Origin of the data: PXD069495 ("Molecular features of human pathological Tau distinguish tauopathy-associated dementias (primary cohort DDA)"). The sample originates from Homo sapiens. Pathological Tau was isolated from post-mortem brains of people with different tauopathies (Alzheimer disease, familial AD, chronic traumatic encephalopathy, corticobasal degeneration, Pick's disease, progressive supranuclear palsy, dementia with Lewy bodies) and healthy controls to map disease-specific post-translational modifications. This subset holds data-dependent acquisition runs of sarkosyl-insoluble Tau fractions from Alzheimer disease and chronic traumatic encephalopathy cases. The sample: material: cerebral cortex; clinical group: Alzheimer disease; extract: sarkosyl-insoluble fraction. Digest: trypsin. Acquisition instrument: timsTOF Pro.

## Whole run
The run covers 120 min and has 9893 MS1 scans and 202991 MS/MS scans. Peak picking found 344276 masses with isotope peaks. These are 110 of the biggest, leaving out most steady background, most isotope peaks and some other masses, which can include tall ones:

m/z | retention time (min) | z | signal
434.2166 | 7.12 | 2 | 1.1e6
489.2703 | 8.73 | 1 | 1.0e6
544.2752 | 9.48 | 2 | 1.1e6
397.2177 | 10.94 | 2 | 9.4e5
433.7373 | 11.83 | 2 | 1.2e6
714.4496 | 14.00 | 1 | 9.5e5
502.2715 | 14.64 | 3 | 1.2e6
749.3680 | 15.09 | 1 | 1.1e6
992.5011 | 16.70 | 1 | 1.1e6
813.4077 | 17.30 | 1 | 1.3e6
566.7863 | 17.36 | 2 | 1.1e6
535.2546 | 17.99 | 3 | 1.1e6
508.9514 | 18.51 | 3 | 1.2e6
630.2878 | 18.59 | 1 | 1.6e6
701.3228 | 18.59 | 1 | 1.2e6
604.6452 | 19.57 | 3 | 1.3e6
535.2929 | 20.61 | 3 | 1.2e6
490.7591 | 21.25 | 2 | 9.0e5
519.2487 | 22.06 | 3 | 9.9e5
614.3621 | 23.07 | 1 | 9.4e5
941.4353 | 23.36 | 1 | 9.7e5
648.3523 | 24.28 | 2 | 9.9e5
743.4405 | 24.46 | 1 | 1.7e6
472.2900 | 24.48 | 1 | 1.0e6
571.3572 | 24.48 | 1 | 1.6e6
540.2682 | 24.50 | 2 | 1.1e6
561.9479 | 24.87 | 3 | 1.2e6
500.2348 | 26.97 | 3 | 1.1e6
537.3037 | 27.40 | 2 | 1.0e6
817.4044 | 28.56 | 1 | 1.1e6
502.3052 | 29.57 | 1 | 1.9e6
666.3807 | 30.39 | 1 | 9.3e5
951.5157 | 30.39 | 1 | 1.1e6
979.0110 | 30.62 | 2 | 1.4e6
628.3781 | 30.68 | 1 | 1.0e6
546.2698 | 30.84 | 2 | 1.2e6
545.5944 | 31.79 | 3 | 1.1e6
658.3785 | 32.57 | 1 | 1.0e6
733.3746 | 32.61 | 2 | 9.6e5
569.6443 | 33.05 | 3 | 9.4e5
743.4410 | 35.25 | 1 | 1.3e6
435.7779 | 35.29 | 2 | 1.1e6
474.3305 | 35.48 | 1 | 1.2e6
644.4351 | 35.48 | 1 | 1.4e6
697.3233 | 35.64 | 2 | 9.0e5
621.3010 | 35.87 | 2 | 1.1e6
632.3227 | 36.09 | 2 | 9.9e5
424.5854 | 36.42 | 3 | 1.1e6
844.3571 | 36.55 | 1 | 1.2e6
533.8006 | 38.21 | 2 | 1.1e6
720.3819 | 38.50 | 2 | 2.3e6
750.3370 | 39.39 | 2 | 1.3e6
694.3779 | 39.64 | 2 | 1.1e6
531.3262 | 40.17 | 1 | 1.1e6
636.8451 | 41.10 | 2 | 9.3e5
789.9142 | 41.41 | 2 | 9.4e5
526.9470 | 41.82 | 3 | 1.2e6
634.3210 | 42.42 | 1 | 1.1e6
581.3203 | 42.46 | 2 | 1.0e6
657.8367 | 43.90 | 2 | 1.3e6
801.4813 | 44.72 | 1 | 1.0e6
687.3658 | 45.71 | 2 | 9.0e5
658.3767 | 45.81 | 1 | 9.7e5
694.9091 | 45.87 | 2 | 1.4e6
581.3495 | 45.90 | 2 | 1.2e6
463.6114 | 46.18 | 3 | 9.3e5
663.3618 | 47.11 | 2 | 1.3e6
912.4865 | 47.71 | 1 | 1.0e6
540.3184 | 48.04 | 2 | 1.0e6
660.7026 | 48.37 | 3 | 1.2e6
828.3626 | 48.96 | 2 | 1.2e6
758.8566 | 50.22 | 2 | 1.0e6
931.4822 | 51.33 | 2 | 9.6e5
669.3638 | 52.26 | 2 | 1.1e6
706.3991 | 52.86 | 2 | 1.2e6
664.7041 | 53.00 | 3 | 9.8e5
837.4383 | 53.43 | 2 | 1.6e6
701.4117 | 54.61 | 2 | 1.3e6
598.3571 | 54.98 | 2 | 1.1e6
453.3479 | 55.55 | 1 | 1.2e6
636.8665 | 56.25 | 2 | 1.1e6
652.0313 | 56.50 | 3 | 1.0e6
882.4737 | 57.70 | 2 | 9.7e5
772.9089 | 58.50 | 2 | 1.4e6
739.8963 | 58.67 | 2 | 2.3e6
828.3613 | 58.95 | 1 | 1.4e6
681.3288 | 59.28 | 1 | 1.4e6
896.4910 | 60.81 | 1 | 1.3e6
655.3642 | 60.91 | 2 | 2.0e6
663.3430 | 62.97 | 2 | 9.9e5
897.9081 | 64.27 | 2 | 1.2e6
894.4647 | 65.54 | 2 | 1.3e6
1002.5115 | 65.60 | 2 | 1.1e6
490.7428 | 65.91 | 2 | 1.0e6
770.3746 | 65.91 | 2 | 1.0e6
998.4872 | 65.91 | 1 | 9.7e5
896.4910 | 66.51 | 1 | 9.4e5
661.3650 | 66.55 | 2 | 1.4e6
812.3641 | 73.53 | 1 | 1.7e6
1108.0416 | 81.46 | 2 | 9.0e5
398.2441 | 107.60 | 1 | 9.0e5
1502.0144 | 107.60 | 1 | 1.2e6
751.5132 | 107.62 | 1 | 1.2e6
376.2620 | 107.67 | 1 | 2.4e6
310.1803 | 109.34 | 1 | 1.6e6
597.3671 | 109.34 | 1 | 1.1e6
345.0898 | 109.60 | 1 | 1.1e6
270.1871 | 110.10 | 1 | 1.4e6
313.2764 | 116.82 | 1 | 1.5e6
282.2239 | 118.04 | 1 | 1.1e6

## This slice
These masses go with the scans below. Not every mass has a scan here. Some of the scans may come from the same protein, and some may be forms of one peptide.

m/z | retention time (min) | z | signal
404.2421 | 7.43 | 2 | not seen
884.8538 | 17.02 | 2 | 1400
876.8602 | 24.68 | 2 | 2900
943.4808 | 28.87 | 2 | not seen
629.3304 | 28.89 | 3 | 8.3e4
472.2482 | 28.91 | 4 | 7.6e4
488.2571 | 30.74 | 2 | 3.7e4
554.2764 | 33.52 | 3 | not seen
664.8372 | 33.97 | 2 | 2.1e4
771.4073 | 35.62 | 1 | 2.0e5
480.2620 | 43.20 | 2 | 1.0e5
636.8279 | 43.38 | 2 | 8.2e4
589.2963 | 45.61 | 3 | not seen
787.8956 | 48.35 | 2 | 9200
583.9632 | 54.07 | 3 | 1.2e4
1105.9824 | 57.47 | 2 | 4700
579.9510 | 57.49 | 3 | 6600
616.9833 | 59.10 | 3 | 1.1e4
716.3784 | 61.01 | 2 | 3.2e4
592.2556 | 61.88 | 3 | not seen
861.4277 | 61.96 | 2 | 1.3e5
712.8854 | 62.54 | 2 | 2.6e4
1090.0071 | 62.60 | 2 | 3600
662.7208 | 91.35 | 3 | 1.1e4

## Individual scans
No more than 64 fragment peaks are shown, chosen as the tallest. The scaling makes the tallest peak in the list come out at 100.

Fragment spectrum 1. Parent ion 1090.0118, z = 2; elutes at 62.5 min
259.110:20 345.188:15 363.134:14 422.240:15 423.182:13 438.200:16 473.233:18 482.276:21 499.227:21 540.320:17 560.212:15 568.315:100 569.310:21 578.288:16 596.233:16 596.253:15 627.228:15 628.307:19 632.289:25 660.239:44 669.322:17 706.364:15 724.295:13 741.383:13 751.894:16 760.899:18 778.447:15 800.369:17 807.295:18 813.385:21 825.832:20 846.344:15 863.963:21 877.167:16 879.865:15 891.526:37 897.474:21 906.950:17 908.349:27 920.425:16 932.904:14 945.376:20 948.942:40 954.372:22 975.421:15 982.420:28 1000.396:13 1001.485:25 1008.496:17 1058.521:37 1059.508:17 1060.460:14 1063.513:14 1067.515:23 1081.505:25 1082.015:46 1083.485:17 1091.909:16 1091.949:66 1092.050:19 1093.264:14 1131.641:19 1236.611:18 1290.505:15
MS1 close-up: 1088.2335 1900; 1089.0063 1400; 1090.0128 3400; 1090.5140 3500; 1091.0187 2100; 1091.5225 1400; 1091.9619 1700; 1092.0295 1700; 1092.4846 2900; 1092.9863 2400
ID: SPVGVQPILNEHTFC(triox)AGM(ox)SK
Posterior probability: 0.35
Runners-up: something unlisted (0.65)
Peak identities: 568.315 -> b6 | 1082.015 -> prec-NH3²⁺ M+1 | 660.239 -> y6 | 891.526 -> b9 | 908.349 -> y8 | 1081.505 -> prec-NH3²⁺ | 807.295 -> y7 | 438.200 -> y4 | 596.233 -> y6-CH4SO | 751.894 -> b14-NH3²⁺ | 422.240 -> b5-H2O | 778.447 -> b8 | 363.134 -> int AGM(ox)S

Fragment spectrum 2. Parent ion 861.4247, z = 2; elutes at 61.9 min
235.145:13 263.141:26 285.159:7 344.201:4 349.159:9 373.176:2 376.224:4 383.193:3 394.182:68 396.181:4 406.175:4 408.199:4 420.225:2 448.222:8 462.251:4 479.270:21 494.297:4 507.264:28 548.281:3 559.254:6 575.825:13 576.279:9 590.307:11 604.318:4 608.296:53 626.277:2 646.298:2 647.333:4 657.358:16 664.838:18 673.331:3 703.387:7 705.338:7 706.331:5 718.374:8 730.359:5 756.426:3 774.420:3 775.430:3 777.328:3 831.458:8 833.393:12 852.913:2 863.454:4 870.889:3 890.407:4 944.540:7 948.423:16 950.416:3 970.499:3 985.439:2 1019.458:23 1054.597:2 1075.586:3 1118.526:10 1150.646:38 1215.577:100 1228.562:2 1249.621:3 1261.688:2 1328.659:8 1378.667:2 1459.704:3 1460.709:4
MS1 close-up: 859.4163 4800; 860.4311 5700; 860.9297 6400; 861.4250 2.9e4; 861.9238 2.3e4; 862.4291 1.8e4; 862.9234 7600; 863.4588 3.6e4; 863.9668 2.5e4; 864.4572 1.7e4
ID: YVMLPVADQDQC(pam)IR
Posterior probability: 0.99
Peak identities: 1215.577 -> y10 | 394.182 -> b3 | 608.296 -> y10²⁺ | 507.264 -> b4 | 263.141 -> b2 | 1019.458 -> y8 | 479.270 -> a4 | 664.838 -> y11²⁺ | 948.423 -> y7 | 235.145 -> a2 | 833.393 -> y6 | 590.307 -> y4 | 1118.526 -> y9 | 1328.659 -> y11 | 703.387 -> b6 | 705.338 -> y5 | 730.359 -> y12²⁺ | 462.251 -> y3 | 604.318 -> b5 | 1460.709 -> y12 M+1 | 344.201 -> int VML | 1459.704 -> y12 | 775.430 -> b7 M+1 | 774.420 -> b7 | 383.193 -> int PVAD | 852.913 -> prec-NH3²⁺ | 626.277 -> int PVADQD
Likely also present: VSGVEC(pam)MIIANDATVK [z=2] - 647.333 -> y6 | 718.374 -> y7 | 777.328 -> b7 | 831.458 -> y8 | 890.407 -> b8 | 944.540 -> y9 | 1075.586 -> y10 | 1378.667 -> y12

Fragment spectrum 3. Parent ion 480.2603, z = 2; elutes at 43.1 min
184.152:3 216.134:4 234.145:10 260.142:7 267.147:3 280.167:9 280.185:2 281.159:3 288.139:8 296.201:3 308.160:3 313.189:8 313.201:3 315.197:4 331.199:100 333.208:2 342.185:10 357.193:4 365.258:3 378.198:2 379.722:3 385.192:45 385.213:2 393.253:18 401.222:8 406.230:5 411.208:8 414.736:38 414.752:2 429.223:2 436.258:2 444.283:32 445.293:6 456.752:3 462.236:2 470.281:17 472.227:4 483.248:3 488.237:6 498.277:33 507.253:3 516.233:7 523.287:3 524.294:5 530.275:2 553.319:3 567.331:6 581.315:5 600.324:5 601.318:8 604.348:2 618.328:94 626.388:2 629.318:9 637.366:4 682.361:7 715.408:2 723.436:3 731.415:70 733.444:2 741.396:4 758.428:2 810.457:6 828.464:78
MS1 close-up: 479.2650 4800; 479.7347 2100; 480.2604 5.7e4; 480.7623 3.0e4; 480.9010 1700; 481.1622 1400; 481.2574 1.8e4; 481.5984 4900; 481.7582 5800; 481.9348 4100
ID: MPIC(pam)LPSK
Posterior probability: 0.99
Peak identities: 331.199 -> y3 | 618.328 -> y5 | 828.464 -> y7 | 731.415 -> y6 | 385.192 -> int PIC(pam) | 414.736 -> y7²⁺ | 498.277 -> int PIC(pam)L | 444.283 -> y4 | 342.185 -> b3 | 234.145 -> y2 | 629.318 -> b5 | 401.222 -> int IC(pam)L | 601.318 -> a5 | 313.189 -> y3-H2O | 288.139 -> int IC(pam) | 516.233 -> b4 | 260.142 -> int IC(pam)-CO | 682.361 -> int PIC(pam)LPS | 488.237 -> a4 | 810.457 -> y7-H2O | 600.324 -> y5-H2O | 472.227 -> int C(pam)LPS | 216.134 -> y2-H2O

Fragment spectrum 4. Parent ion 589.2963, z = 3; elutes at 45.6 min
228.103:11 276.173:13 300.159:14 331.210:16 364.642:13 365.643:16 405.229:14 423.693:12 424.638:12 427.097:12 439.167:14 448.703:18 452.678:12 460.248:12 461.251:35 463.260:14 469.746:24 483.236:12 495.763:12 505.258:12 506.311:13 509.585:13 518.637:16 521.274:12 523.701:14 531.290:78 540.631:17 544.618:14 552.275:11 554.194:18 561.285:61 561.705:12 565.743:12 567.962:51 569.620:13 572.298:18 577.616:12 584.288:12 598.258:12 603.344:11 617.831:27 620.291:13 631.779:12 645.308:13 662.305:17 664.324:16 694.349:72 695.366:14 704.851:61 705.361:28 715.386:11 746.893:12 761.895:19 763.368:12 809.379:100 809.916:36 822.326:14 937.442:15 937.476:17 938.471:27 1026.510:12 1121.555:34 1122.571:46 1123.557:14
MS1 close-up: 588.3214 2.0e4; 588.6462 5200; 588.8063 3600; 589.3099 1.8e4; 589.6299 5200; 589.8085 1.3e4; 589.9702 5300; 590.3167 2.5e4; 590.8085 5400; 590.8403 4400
ID: M(ox)PIC(pam)LPSKDYAEVGR
Posterior probability: 0.98
Peak identities: 809.379 -> y7 | 531.290 -> y5 | 694.349 -> y6 | 704.851 -> y12²⁺ | 561.285 -> y10²⁺ | 567.962 -> prec-CH4SO³⁺ | 809.916 -> y14²⁺ | 1121.555 -> y10 | 617.831 -> y11²⁺ | 937.476 -> y8 | 331.210 -> y3 | 645.308 -> b5 | 460.248 -> y4 | 552.275 -> y10-H2O²⁺

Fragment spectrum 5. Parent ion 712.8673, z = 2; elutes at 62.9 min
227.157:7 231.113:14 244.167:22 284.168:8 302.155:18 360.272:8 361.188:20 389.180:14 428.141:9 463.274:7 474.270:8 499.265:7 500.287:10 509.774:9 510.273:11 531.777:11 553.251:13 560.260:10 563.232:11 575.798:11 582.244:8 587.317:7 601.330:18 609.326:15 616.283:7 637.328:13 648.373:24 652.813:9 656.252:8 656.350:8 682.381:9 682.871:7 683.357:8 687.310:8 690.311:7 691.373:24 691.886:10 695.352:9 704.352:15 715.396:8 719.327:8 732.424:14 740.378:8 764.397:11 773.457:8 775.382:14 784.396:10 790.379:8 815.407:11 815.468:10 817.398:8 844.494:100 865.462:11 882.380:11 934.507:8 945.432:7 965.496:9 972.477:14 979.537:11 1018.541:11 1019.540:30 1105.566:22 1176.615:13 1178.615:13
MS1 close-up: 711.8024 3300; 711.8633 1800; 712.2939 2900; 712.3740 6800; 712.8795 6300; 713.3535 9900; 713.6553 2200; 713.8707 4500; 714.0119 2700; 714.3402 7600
ID: FTASC(pam)PVSAFVPK
Posterior probability: 0.99
Peak identities: 844.494 -> y8 | 648.373 -> y6 | 244.167 -> y2 | 1105.566 -> y10 | 704.352 -> prec-NH3²⁺ | 389.180 -> b4-H2O | 231.113 -> b2-H2O | 1176.615 -> y11 | 510.273 -> y9²⁺ M+1 | 1018.541 -> y9 | 563.232 -> b5-H2O | 509.774 -> y9²⁺

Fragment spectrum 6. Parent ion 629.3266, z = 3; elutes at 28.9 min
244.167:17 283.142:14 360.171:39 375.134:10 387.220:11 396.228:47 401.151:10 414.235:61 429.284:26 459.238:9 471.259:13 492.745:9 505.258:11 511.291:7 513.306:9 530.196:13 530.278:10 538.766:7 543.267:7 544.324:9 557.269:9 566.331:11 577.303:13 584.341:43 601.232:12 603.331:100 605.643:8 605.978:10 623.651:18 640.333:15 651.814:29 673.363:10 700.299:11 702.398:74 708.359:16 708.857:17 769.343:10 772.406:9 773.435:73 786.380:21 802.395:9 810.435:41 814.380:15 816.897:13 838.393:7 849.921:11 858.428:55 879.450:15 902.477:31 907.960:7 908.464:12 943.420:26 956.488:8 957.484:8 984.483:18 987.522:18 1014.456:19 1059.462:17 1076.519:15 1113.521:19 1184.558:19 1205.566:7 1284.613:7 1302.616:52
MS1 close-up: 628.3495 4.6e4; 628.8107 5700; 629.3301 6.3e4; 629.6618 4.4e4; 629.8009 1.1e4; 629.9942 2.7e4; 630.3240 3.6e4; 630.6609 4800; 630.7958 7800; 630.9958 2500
ID: AVGDKLPEC(pam)EAVC(pam)GKPK
Posterior probability: 0.99
Peak identities: 603.331 -> y5 | 702.398 -> y6 | 773.435 -> y7 | 414.235 -> int GDKL | 858.428 -> y15²⁺ | 1302.616 -> y11 | 584.341 -> b6 | 810.435 -> b8 | 360.171 -> int C(pam)GK | 902.477 -> y8 | 651.814 -> y11²⁺ | 429.284 -> y4 | 1113.521 -> b10 | 1184.558 -> b11 | 984.483 -> b9 | 623.651 -> prec-NH3³⁺ | 244.167 -> y2 | 708.857 -> y12²⁺ M+1 | 708.359 -> y12²⁺ | 1076.519 -> y9 | 471.259 -> b5 | 530.196 -> int PEC(pam)E | 601.232 -> int PEC(pam)EA | 908.464 -> y16²⁺ M+1 | 387.220 -> y7²⁺ | 700.299 -> int PEC(pam)EAV | 849.921 -> y15-NH3²⁺ | 566.331 -> b6-H2O | 605.978 -> y16³⁺ M+1 | 401.151 -> int PEC(pam) | 375.134 -> int C(pam)EA | 557.269 -> b10²⁺ | 459.238 -> int VC(pam)GK | 492.745 -> b9²⁺ | 772.406 -> y13²⁺ | 957.484 -> a9 M+1 | 956.488 -> a9 | 605.643 -> y16³⁺ | 538.766 -> y9²⁺ | 1205.566 -> y10 | 907.960 -> y16²⁺ | 1284.613 -> y11-H2O

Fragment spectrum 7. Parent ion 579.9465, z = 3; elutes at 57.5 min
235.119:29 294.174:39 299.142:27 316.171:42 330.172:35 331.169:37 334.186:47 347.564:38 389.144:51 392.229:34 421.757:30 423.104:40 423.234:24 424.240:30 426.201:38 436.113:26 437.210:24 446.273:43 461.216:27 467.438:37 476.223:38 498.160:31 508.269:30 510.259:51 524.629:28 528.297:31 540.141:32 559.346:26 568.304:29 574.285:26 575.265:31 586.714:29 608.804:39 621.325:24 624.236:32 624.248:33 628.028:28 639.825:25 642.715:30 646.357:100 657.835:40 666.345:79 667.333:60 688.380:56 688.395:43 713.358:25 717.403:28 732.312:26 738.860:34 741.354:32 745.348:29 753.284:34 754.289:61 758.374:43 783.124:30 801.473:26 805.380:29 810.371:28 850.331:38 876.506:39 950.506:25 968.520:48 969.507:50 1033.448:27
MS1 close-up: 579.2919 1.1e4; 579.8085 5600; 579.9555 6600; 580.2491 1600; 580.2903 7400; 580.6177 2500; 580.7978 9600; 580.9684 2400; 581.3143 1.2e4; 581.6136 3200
ID: QYDPHEPISYDVFK
Posterior probability: 0.90
Peak identities: 666.345 -> y11²⁺ | 389.144 -> b3-H2O | 968.520 -> y8 | 758.374 -> y6 | 657.835 -> y11-NH3²⁺ | 608.804 -> y10-H2O²⁺ | 850.331 -> b7-NH3 | 753.284 -> b6-NH3 | 624.236 -> b5-NH3 | 741.354 -> y6-NH3 | 508.269 -> y4 | 805.380 -> y13²⁺ | 461.216 -> int PHEP | 950.506 -> y8-H2O

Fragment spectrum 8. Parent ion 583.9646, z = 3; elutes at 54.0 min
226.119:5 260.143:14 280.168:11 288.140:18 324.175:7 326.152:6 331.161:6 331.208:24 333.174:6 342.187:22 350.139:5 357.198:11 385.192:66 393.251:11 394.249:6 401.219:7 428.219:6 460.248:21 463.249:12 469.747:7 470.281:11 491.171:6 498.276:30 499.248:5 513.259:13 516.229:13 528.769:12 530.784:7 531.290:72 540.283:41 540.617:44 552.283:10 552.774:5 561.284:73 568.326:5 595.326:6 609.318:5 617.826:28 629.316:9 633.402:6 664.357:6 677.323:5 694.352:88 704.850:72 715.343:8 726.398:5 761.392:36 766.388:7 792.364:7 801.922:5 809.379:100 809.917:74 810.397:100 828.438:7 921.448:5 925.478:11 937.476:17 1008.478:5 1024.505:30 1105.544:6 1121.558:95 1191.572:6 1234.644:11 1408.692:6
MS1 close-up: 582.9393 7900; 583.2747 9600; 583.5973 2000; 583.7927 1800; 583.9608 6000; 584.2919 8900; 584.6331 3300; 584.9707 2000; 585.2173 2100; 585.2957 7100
Compared with scan 4, this peptide measures about 16.00 Da lighter. Shared peaks include that scan's y6, y7, y8, y10, y10²⁺, y11²⁺, y12²⁺ and y14²⁺. Shifted by that mass: scan 4's b5 to 629.316.
ID: MPIC(pam)LPSKDYAEVGR
Posterior probability: 0.99
Peak identities: 809.379 -> y7 | 1121.558 -> y10 | 694.352 -> y6 | 809.917 -> y14²⁺ | 561.284 -> y10²⁺ | 531.290 -> y5 | 704.850 -> y12²⁺ | 385.192 -> int PIC(pam) | 540.617 -> y14³⁺ M+1 | 540.283 -> y14³⁺ | 761.392 -> y13²⁺ | 498.276 -> int PIC(pam)L | 1024.505 -> y9 | 617.826 -> y11²⁺ | 331.208 -> y3 | 342.187 -> b3 | 460.248 -> y4 | 288.140 -> int IC(pam) | 937.476 -> y8 | 260.143 -> int IC(pam)-CO | 516.229 -> b4 | 528.769 -> b9²⁺ | 1234.644 -> y11 | 552.283 -> y10-H2O²⁺ | 629.316 -> b5 | 324.175 -> b3-H2O | 401.219 -> int IC(pam)L | 1408.692 -> y12 | 595.326 -> int PIC(pam)LP | 331.161 -> int SKD | 552.774 -> y10-NH3²⁺ | 609.318 -> y11-NH3²⁺ | 677.323 -> y6-NH3

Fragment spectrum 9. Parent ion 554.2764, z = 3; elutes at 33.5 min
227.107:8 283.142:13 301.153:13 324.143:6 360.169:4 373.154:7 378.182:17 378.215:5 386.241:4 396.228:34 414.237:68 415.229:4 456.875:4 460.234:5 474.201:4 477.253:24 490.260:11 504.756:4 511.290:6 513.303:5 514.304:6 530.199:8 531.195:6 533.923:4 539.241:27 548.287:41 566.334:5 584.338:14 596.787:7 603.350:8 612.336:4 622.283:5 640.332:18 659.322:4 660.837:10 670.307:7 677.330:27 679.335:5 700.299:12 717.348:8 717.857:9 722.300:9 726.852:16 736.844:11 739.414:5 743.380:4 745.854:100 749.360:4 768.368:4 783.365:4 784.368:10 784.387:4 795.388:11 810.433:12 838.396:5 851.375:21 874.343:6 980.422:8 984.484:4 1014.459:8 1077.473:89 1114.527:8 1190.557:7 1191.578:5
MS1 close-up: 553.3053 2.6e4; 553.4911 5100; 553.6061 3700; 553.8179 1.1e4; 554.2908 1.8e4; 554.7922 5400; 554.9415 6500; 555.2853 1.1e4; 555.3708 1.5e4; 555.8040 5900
Against scan 6, the neutral mass is about 225.15 Da lighter. The peaks in common include that scan's b6, b8 and b9. Moved by the same mass: that scan's y5 to 378.182 (y3 here), y6 to 477.253 (y4 here), y7 to 548.287 (y5 here), y8 to 677.330 (y6 here), y9 to 851.375 (y7 here).
ID: AVGDKLPEC(pam)EAVC(pam)GK
Posterior probability: 0.99
Peak identities: 745.854 -> y13²⁺ | 1077.473 -> y9 | 414.237 -> int GDKL | 548.287 -> y5 | 677.330 -> y6 | 539.241 -> y9²⁺ | 477.253 -> y4 | 851.375 -> y7 | 378.182 -> y3 | 584.338 -> b6 | 301.153 -> int GDK | 810.433 -> b8 | 700.299 -> int PEC(pam)EAV | 736.844 -> y13-H2O²⁺ | 795.388 -> y14²⁺ | 717.348 -> y12²⁺ | 980.422 -> y8 | 1190.557 -> y10 | 566.334 -> b6-H2O | 659.322 -> y6-H2O | 474.201 -> int C(pam)EAV | 360.169 -> y3-H2O | 984.484 -> b9

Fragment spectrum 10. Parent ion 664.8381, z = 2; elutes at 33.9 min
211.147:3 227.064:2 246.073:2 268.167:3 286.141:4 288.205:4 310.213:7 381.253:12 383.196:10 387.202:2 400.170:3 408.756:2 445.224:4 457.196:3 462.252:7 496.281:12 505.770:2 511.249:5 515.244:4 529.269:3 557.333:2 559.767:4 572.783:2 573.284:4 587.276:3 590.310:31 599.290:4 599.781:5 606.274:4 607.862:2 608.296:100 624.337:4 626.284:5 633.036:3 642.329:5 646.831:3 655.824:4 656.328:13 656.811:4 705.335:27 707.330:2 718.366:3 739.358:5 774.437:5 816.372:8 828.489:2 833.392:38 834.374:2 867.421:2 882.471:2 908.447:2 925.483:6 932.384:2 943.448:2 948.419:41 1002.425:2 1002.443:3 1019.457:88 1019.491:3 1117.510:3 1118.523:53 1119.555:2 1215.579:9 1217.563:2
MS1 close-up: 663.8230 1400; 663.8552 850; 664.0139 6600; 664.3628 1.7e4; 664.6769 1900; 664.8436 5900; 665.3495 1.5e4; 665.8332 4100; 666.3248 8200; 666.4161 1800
Compared with scan 2, this peptide measures about 393.17 Da lighter. Recurring here: that scan's y4, y5, y6, y7, y8, y9, y10 and y10²⁺. Shifted by that mass: scan 2's b5 to 211.147 (b2 here), b6 to 310.213 (b3 here), b7 to 381.253 (b4 here).
ID: LPVADQDQC(pam)IR
Posterior probability: 0.99
Peak identities: 608.296 -> y10²⁺ | 1019.457 -> y8 | 1118.523 -> y9 | 948.419 -> y7 | 833.392 -> y6 | 590.310 -> y4 | 705.335 -> y5 | 656.328 -> prec-NH3²⁺ | 496.281 -> b5 | 381.253 -> b4 | 1215.579 -> y10 | 816.372 -> y6-NH3 | 310.213 -> b3 | 462.252 -> y3 | 739.358 -> b7 | 511.249 -> int PVADQ | 599.781 -> y10-NH3²⁺ | 288.205 -> y2 | 573.284 -> y4-NH3 | 624.337 -> b6 | 655.824 -> prec-H2O²⁺ | 559.767 -> y9²⁺ | 445.224 -> y3-NH3 | 286.141 -> int VAD | 599.290 -> y10-H2O²⁺ | 268.167 -> int PVA | 211.147 -> b2 | 867.421 -> b8 | 1002.425 -> y8-NH3

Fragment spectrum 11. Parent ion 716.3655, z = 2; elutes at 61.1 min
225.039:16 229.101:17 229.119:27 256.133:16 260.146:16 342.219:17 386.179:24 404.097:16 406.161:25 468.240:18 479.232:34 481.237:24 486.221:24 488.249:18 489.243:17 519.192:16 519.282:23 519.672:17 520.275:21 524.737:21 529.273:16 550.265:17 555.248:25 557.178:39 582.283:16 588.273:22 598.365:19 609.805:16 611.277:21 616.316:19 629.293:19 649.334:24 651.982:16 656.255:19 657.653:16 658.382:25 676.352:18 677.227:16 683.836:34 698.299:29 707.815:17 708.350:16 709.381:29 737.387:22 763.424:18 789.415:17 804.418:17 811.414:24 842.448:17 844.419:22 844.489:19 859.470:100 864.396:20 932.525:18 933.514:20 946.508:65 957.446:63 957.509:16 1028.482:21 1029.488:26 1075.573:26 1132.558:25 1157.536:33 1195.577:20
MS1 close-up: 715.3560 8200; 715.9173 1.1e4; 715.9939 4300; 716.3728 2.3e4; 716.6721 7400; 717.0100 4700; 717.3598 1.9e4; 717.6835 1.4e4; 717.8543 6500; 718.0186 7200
ID: DIEQSPLVM(ox)LDR
Posterior probability: 0.99
Peak identities: 859.470 -> y7 | 946.508 -> y8 | 229.119 -> b2 | 1029.488 -> b9 | 555.248 -> b5-H2O | 649.334 -> y5 | 486.221 -> b4 | 842.448 -> y7-NH3 | 550.265 -> y4 | 529.273 -> y9-NH3²⁺

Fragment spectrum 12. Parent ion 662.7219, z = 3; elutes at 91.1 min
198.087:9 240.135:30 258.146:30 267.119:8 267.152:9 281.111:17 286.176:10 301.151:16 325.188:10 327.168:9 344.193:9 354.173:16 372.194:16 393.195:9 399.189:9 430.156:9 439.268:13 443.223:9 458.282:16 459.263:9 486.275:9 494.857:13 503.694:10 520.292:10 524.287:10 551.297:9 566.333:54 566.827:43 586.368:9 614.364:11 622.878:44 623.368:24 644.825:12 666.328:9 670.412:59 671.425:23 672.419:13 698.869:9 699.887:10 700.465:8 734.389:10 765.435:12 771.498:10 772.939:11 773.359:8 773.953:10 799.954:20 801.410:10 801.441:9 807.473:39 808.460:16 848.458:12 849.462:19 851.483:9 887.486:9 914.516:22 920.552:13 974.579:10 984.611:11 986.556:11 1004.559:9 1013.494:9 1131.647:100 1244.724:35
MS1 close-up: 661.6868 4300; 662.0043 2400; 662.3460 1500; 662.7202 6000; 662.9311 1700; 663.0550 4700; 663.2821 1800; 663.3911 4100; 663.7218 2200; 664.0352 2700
ID: GVTIASGGVLPNIHPELLAK
Posterior probability: 0.90
Peak identities: 1131.647 -> y10 | 670.412 -> y6 | 566.333 -> y10²⁺ | 622.878 -> y11²⁺ | 807.473 -> y7 | 1244.724 -> y11 | 240.135 -> b3-H2O | 258.146 -> b3 | 799.954 -> y16-NH3²⁺ | 808.460 -> y16²⁺ | 301.151 -> int SGGV | 920.552 -> y8 | 672.419 -> y12²⁺ | 772.939 -> y15²⁺ | 614.364 -> y11-NH3²⁺ | 325.188 -> int LPN | 286.176 -> int TIA

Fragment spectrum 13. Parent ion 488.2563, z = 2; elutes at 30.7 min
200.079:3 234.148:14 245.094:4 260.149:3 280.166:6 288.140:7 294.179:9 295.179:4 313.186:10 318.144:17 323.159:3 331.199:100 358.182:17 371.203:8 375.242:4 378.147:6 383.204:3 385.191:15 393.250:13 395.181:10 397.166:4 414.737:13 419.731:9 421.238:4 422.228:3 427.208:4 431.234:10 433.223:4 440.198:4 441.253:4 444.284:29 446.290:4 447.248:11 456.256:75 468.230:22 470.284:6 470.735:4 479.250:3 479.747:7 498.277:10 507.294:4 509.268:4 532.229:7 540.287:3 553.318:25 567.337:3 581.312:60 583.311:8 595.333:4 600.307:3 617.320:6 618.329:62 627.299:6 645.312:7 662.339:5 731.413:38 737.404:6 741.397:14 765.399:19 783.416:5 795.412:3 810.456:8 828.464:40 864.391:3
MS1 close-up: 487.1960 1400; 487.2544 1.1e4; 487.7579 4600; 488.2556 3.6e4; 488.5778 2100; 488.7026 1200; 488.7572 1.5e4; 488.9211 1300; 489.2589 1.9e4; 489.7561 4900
Relative to scan 3, the neutral mass is about 15.99 Da heavier. The peaks in common include scan 3's y2, y3, y4, y5, y6, y7 and y7²⁺. Shifted by that mass: scan 3's b3 to 358.182, b4 to 532.229, b5 to 645.312.
ID: M(ox)PIC(pam)LPSK
Posterior probability: 0.99
Peak identities: 331.199 -> y3 | 456.256 -> prec-CH4SO²⁺ | 618.329 -> y5 | 581.312 -> b5-CH4SO | 828.464 -> y7 | 731.413 -> y6 | 444.284 -> y4 | 468.230 -> b4-CH4SO | 765.399 -> b7-CH4SO | 358.182 -> b3 | 385.191 -> int PIC(pam) | 234.148 -> y2 | 414.737 -> y7²⁺ | 498.277 -> int PIC(pam)L | 313.186 -> y3-H2O | 810.456 -> y7-H2O | 288.140 -> int IC(pam) | 479.747 -> prec-NH3²⁺ | 532.229 -> b4 | 645.312 -> b5 | 627.299 -> b5-H2O | 617.320 -> a5 | 245.094 -> b2 | 595.333 -> int PIC(pam)LP | 479.250 -> prec-H2O²⁺

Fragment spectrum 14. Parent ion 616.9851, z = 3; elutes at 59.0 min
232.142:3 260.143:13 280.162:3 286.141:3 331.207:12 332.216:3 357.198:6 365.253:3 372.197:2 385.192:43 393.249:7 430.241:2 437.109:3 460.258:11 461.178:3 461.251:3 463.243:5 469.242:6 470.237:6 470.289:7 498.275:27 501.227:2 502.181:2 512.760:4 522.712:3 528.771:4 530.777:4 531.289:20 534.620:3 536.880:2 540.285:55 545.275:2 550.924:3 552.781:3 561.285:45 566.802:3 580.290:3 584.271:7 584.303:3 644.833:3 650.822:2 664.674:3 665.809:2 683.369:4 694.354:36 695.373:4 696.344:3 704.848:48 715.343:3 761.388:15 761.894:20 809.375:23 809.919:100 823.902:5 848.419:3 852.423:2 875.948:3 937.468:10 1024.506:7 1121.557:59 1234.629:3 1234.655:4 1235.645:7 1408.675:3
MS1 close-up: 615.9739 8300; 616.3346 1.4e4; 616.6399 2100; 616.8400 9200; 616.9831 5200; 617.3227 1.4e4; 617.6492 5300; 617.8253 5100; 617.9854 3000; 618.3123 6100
Against scan 8, this peptide measures about 99.06 Da heavier. Shared peaks include scan 8's y10, y10²⁺, y11, y12, y12²⁺, y13²⁺, y14²⁺ and y14³⁺.
ID: VMPIC(pam)LPSKDYAEVGR
Posterior probability: 0.99
Peak identities: 809.919 -> y14²⁺ | 1121.557 -> y10 | 540.285 -> y14³⁺ | 704.848 -> y12²⁺ | 561.285 -> y10²⁺ | 385.192 -> int PIC(pam) | 694.354 -> y6 | 498.275 -> int PIC(pam)L | 809.375 -> y7 | 531.289 -> y5 | 761.894 -> y13²⁺ M+1 | 761.388 -> y13²⁺ | 331.207 -> y3 | 460.258 -> y4 | 937.468 -> y8 | 1024.506 -> y9 | 469.242 -> y8²⁺ | 512.760 -> y9²⁺ | 1234.655 -> y11 | 232.142 -> y2 | 1408.675 -> y12 | 696.344 -> y12-NH3²⁺ | 286.141 -> int EVG | 650.822 -> b11-H2O²⁺

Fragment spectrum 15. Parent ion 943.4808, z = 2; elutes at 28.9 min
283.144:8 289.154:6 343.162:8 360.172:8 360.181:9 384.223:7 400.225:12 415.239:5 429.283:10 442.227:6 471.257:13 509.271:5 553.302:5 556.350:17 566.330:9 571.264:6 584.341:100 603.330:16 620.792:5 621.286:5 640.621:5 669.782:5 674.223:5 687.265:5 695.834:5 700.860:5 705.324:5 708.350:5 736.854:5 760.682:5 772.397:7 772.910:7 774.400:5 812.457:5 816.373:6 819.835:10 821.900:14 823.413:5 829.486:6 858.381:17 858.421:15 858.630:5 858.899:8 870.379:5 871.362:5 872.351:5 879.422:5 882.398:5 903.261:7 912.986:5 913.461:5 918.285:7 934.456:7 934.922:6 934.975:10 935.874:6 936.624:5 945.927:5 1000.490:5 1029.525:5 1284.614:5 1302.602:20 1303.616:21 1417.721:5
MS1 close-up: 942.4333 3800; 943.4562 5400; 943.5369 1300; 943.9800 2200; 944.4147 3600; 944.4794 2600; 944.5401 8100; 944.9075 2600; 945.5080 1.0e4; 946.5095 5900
Same neutral mass as scan 6, in a different charge state and at about the same time. Shared peaks include that scan's b5, b6, y4, y5, y11, y12²⁺, y13²⁺ and y15²⁺.
ID: AVGDKLPEC(pam)EAVC(pam)GKPK
Posterior probability: 0.90
Peak identities: 584.341 -> b6 | 1303.616 -> y11 M+1 | 1302.602 -> y11 | 603.330 -> y5 | 858.421 -> y15²⁺ | 821.900 -> b15²⁺ | 471.257 -> b5 | 429.283 -> y4 | 934.975 -> prec-NH3²⁺ | 566.330 -> b6-H2O | 360.172 -> int C(pam)GK | 343.162 -> b4 | 772.397 -> y13²⁺ | 1284.614 -> y11-H2O | 708.350 -> y12²⁺

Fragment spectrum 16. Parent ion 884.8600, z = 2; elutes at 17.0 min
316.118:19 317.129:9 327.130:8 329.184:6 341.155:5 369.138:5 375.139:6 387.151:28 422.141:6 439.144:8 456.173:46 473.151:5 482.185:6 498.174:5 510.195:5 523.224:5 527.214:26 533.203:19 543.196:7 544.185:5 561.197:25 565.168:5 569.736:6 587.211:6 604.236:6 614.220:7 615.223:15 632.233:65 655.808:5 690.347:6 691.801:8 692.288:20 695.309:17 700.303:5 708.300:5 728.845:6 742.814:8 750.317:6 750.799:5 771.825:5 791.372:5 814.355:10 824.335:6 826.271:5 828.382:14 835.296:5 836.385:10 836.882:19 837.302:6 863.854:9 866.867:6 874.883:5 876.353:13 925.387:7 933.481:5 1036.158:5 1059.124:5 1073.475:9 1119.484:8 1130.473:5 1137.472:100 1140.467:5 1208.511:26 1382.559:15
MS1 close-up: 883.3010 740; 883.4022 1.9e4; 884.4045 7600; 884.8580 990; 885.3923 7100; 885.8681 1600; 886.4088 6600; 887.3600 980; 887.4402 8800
ID: ADEAC(pam)APDTESNM(ox)AEK
Posterior probability: 0.90
Peak identities: 1137.472 -> y10 | 632.233 -> b6 | 387.151 -> b4 | 1208.511 -> y11 | 561.197 -> b5 | 316.118 -> b3 | 533.203 -> a5 | 695.309 -> y6 | 1382.559 -> y12 | 317.129 -> int AC(pam)A | 1073.475 -> y10-CH4SO | 614.220 -> b6-H2O | 925.387 -> y8 | 329.184 -> y3-H2O | 604.236 -> a6 | 824.335 -> y7 | 369.138 -> b4-H2O

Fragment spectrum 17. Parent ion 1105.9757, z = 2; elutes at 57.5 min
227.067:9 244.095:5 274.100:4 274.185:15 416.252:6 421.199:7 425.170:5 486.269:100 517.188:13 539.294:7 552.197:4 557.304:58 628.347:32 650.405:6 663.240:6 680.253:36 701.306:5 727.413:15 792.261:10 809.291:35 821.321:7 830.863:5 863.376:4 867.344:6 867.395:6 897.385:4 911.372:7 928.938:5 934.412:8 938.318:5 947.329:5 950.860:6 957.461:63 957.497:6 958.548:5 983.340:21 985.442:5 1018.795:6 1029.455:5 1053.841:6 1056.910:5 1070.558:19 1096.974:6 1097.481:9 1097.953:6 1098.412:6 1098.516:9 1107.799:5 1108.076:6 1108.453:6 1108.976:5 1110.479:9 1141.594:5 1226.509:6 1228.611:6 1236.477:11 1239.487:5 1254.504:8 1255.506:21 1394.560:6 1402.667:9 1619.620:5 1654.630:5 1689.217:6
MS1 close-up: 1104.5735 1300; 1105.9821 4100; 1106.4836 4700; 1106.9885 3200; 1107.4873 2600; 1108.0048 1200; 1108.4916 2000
ID: DQSGEYEC(pam)SALN(deam)DVAAPDVR
Posterior probability: 0.95
Peak identities: 486.269 -> y4 | 957.461 -> y9 | 557.304 -> y5 | 680.253 -> b6 | 809.291 -> b7 | 628.347 -> y6 | 983.340 -> b8 | 1070.558 -> y10 | 727.413 -> y7 | 274.185 -> y2 | 517.188 -> b5 | 1236.477 -> b11-H2O | 792.261 -> b7-NH3 | 1402.667 -> y13 | 227.067 -> b2-NH3 | 1097.481 -> prec-NH3²⁺ | 1254.504 -> b11 | 539.294 -> y5-H2O | 1226.509 -> a11 | 1096.974 -> prec-H2O²⁺ | 1228.611 -> y12 | 1141.594 -> y11 | 244.095 -> b2 | 1654.630 -> b15

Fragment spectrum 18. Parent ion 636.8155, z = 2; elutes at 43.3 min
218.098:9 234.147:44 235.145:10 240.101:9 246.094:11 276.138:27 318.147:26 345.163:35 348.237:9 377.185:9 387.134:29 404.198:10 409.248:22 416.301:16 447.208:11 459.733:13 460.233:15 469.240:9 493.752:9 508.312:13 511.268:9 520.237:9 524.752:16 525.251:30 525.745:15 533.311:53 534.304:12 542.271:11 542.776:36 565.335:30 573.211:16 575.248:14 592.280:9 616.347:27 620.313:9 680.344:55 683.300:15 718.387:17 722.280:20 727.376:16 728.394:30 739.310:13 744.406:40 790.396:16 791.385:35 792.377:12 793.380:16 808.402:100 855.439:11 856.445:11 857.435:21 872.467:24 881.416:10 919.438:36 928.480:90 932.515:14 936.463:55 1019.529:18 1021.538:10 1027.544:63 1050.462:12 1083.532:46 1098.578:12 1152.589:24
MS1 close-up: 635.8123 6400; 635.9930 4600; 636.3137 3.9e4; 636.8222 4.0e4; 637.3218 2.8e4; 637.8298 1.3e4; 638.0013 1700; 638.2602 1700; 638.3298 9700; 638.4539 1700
ID: C(pam)AVAEYGVYVK
Posterior probability: 0.99
Peak identities: 928.480 -> y8 | 1027.544 -> y9 | 345.163 -> b3 | 565.335 -> y5 | 728.394 -> y6 | 409.248 -> y3 | 857.435 -> y7 | 508.312 -> y4 | 1098.578 -> y10 | 246.094 -> b2 | 218.098 -> a2

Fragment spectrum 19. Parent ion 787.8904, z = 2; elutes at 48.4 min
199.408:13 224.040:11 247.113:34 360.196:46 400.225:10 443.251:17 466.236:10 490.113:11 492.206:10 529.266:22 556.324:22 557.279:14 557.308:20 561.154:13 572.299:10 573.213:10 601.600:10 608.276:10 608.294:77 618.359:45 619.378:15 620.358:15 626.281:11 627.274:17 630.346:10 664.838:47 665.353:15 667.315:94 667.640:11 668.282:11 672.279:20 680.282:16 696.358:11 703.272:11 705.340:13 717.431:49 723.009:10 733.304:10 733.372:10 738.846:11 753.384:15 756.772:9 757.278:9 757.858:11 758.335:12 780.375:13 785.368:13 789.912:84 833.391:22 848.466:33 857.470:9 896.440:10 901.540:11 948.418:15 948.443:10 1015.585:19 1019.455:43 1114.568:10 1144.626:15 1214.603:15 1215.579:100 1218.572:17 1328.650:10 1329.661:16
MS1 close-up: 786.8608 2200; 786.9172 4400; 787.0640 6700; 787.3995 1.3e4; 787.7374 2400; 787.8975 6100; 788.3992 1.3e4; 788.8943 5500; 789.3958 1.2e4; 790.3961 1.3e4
Against scan 2, this peptide measures about 147.07 Da lighter. Shared peaks include scan 2's y5, y6, y7, y8, y10, y10²⁺, y11 and y11²⁺. Moved by the same mass: scan 2's b3 to 247.113 (b2 here), b4 to 360.196 (b3 here), b6 to 556.324 (b5 here).
ID: VM(ox)LPVADQDQC(pam)IR
Posterior probability: 0.99
Peak identities: 1215.579 -> y10 | 608.294 -> y10²⁺ | 664.838 -> y11²⁺ | 360.196 -> b3 | 1019.455 -> y8 | 247.113 -> b2 | 833.391 -> y6 | 556.324 -> b5 | 1329.661 -> y11 M+1 | 948.418 -> y7 | 705.340 -> y5 | 626.281 -> int PVADQD | 572.299 -> y4-H2O | 1328.650 -> y11

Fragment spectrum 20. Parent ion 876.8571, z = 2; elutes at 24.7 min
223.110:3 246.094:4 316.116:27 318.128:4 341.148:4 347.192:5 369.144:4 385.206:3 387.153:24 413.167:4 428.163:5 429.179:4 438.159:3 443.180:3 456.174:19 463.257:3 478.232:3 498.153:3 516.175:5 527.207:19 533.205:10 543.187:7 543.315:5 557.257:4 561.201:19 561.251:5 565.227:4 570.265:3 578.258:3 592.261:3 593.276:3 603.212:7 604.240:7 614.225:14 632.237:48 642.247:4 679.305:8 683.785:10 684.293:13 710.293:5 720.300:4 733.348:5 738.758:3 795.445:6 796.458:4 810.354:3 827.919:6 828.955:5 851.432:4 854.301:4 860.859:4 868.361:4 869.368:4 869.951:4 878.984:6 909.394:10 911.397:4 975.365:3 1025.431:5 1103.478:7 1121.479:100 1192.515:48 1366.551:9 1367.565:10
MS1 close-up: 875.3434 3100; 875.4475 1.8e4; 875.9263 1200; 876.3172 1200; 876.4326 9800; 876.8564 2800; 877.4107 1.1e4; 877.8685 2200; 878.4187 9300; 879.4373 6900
Against scan 16, this peptide measures about 16.01 Da lighter. Shared peaks include that scan's b3, b4, b5 and b6. Shifted by that mass: that scan's y6 to 679.305, y8 to 909.394, y10 to 1121.479, y11 to 1192.515, y12 to 1366.551.
ID: ADEAC(pam)APDTESNMAEK
Posterior probability: 0.99
Peak identities: 1121.479 -> y10 | 632.237 -> b6 | 1192.515 -> y11 | 316.116 -> b3 | 387.153 -> b4 | 561.201 -> b5 | 614.225 -> b6-H2O | 684.293 -> y12²⁺ M+1 | 1367.565 -> y12 M+1 | 909.394 -> y8 | 533.205 -> a5 | 683.785 -> y12²⁺ | 1366.551 -> y12 | 679.305 -> y6 | 543.187 -> b5-H2O | 1103.478 -> y10-H2O | 604.240 -> a6 | 710.293 -> y13-H2O²⁺ | 561.251 -> y10²⁺ | 347.192 -> y3 | 369.144 -> b4-H2O | 318.128 -> int TES | 478.232 -> y4 | 443.180 -> int PDTE

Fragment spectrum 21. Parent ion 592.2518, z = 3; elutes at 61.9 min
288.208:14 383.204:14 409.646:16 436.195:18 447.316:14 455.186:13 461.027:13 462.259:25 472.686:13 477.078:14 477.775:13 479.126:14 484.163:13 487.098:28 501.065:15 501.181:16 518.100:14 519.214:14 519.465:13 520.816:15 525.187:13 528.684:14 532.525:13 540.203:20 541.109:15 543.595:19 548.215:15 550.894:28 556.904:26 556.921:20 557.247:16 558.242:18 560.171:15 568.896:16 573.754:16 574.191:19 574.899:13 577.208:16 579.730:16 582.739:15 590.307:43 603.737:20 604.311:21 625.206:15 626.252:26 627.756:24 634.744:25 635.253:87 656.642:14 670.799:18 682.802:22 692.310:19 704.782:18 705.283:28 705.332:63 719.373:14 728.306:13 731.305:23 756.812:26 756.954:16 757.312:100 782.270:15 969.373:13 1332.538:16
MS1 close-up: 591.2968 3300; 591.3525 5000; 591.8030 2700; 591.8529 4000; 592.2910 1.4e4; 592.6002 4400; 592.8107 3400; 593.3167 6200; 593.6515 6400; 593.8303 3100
ID: YVMLPVADQDQC(pam)IR with an iron(III) ion in place of three protons (+52.911 Da) (unlocalised)
Posterior probability: 0.40
Runners-up: something unlisted (0.60)
Peak identities: 705.332 -> y5 | 590.307 -> y4 | 756.812 -> y12²⁺ | 634.744 -> y10²⁺ | 604.311 -> b5 | 577.208 -> y9-H2O²⁺ | 288.208 -> y2

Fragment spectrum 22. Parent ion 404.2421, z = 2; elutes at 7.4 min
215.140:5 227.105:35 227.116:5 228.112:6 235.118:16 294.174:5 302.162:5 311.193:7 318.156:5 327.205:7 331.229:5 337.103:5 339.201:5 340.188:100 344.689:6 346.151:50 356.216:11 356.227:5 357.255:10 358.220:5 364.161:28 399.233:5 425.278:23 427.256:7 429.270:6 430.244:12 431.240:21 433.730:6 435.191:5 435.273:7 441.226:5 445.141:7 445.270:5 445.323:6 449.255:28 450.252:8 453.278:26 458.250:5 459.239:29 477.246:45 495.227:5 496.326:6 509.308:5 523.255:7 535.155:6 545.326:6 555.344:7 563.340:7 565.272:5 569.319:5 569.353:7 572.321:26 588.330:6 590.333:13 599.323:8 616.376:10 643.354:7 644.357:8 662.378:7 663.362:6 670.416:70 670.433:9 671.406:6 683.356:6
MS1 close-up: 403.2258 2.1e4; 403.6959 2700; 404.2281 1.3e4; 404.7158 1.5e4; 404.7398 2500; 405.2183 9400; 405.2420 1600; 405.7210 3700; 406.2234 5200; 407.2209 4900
ID: HPELLAK
Posterior probability: 0.90
Peak identities: 340.188 -> int PEL | 670.416 -> y6 | 346.151 -> b3-H2O | 477.246 -> b4 | 459.239 -> b4-H2O | 364.161 -> b3 | 572.321 -> b5-H2O | 235.118 -> b2 | 590.333 -> b5 | 356.216 -> int ELL | 427.256 -> int ELLA | 643.354 -> b6-H2O | 555.344 -> y5-H2O | 331.229 -> y3

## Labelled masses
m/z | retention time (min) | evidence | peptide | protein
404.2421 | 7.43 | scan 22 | HPELLAK | MACROH2A1 (or a close relative)
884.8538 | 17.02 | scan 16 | ADEAC(pam)APDTESNM(ox)AEK | DGKG
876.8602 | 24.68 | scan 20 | ADEAC(pam)APDTESNMAEK | DGKG
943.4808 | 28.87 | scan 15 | AVGDKLPEC(pam)EAVC(pam)GKPK | HP (or a close relative)
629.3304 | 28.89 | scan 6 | AVGDKLPEC(pam)EAVC(pam)GKPK | HP (or a close relative)
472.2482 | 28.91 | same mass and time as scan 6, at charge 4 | AVGDKLPEC(pam)EAVC(pam)GKPK | HP (or a close relative)
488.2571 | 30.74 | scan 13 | M(ox)PIC(pam)LPSK | HP (or a close relative)
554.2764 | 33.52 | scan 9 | AVGDKLPEC(pam)EAVC(pam)GK | HP (or a close relative)
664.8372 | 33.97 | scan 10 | LPVADQDQC(pam)IR | HP
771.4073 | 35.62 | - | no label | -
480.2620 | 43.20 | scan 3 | MPIC(pam)LPSK | HP (or a close relative)
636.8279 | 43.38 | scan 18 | C(pam)AVAEYGVYVK | HP (or a close relative)
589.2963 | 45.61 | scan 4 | M(ox)PIC(pam)LPSKDYAEVGR | HP
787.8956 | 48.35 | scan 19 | VM(ox)LPVADQDQC(pam)IR | HP
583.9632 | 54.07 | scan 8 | MPIC(pam)LPSKDYAEVGR | HP
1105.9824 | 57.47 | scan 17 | DQSGEYEC(pam)SALN(deam)DVAAPDVR | OPCML
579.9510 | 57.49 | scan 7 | QYDPHEPISYDVFK | DGKG
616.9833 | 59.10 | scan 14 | VMPIC(pam)LPSKDYAEVGR | HP
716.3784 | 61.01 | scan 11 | DIEQSPLVM(ox)LDR | DGKG
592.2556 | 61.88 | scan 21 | YVMLPVADQDQC(pam)IR, carrying an iron(III) ion in place of three protons (+52.911 Da) at an undetermined site (only a guess) | HP, if the peptide is right
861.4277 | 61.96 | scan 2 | YVMLPVADQDQC(pam)IR | HP
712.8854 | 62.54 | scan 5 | FTASC(pam)PVSAFVPK | FAHD1
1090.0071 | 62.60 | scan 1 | SPVGVQPILNEHTFC(triox)AGM(ox)SK (only a guess) | HP, if the peptide is right
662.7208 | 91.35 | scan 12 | GVTIASGGVLPNIHPELLAK | MACROH2A1

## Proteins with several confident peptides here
- Scans 2, 3, 4, 6, 8, 9, 10, 13, 14, 15, 18 and 19: 9 peptides of Haptoglobin (HP, P00738). These scans cover residues 137-153, 262-277, 298-311 and 381-391 of its 406 residues. 4 of the peptides could also come from a close relative. Scans 1 and 21 may belong here too.
- Scans 7, 11, 16 and 20: 3 peptides of Diacylglycerol kinase gamma (DGKG, P49619). These scans cover residues 43-56, 116-131 and 546-557 of its 791 residues.
- Scans 12 and 22: 2 peptides of Core histone macro-H2A.1 (MACROH2A1, O75367). These scans cover residues 97-116 of its 369 residues. 1 of the peptides could also come from a close relative.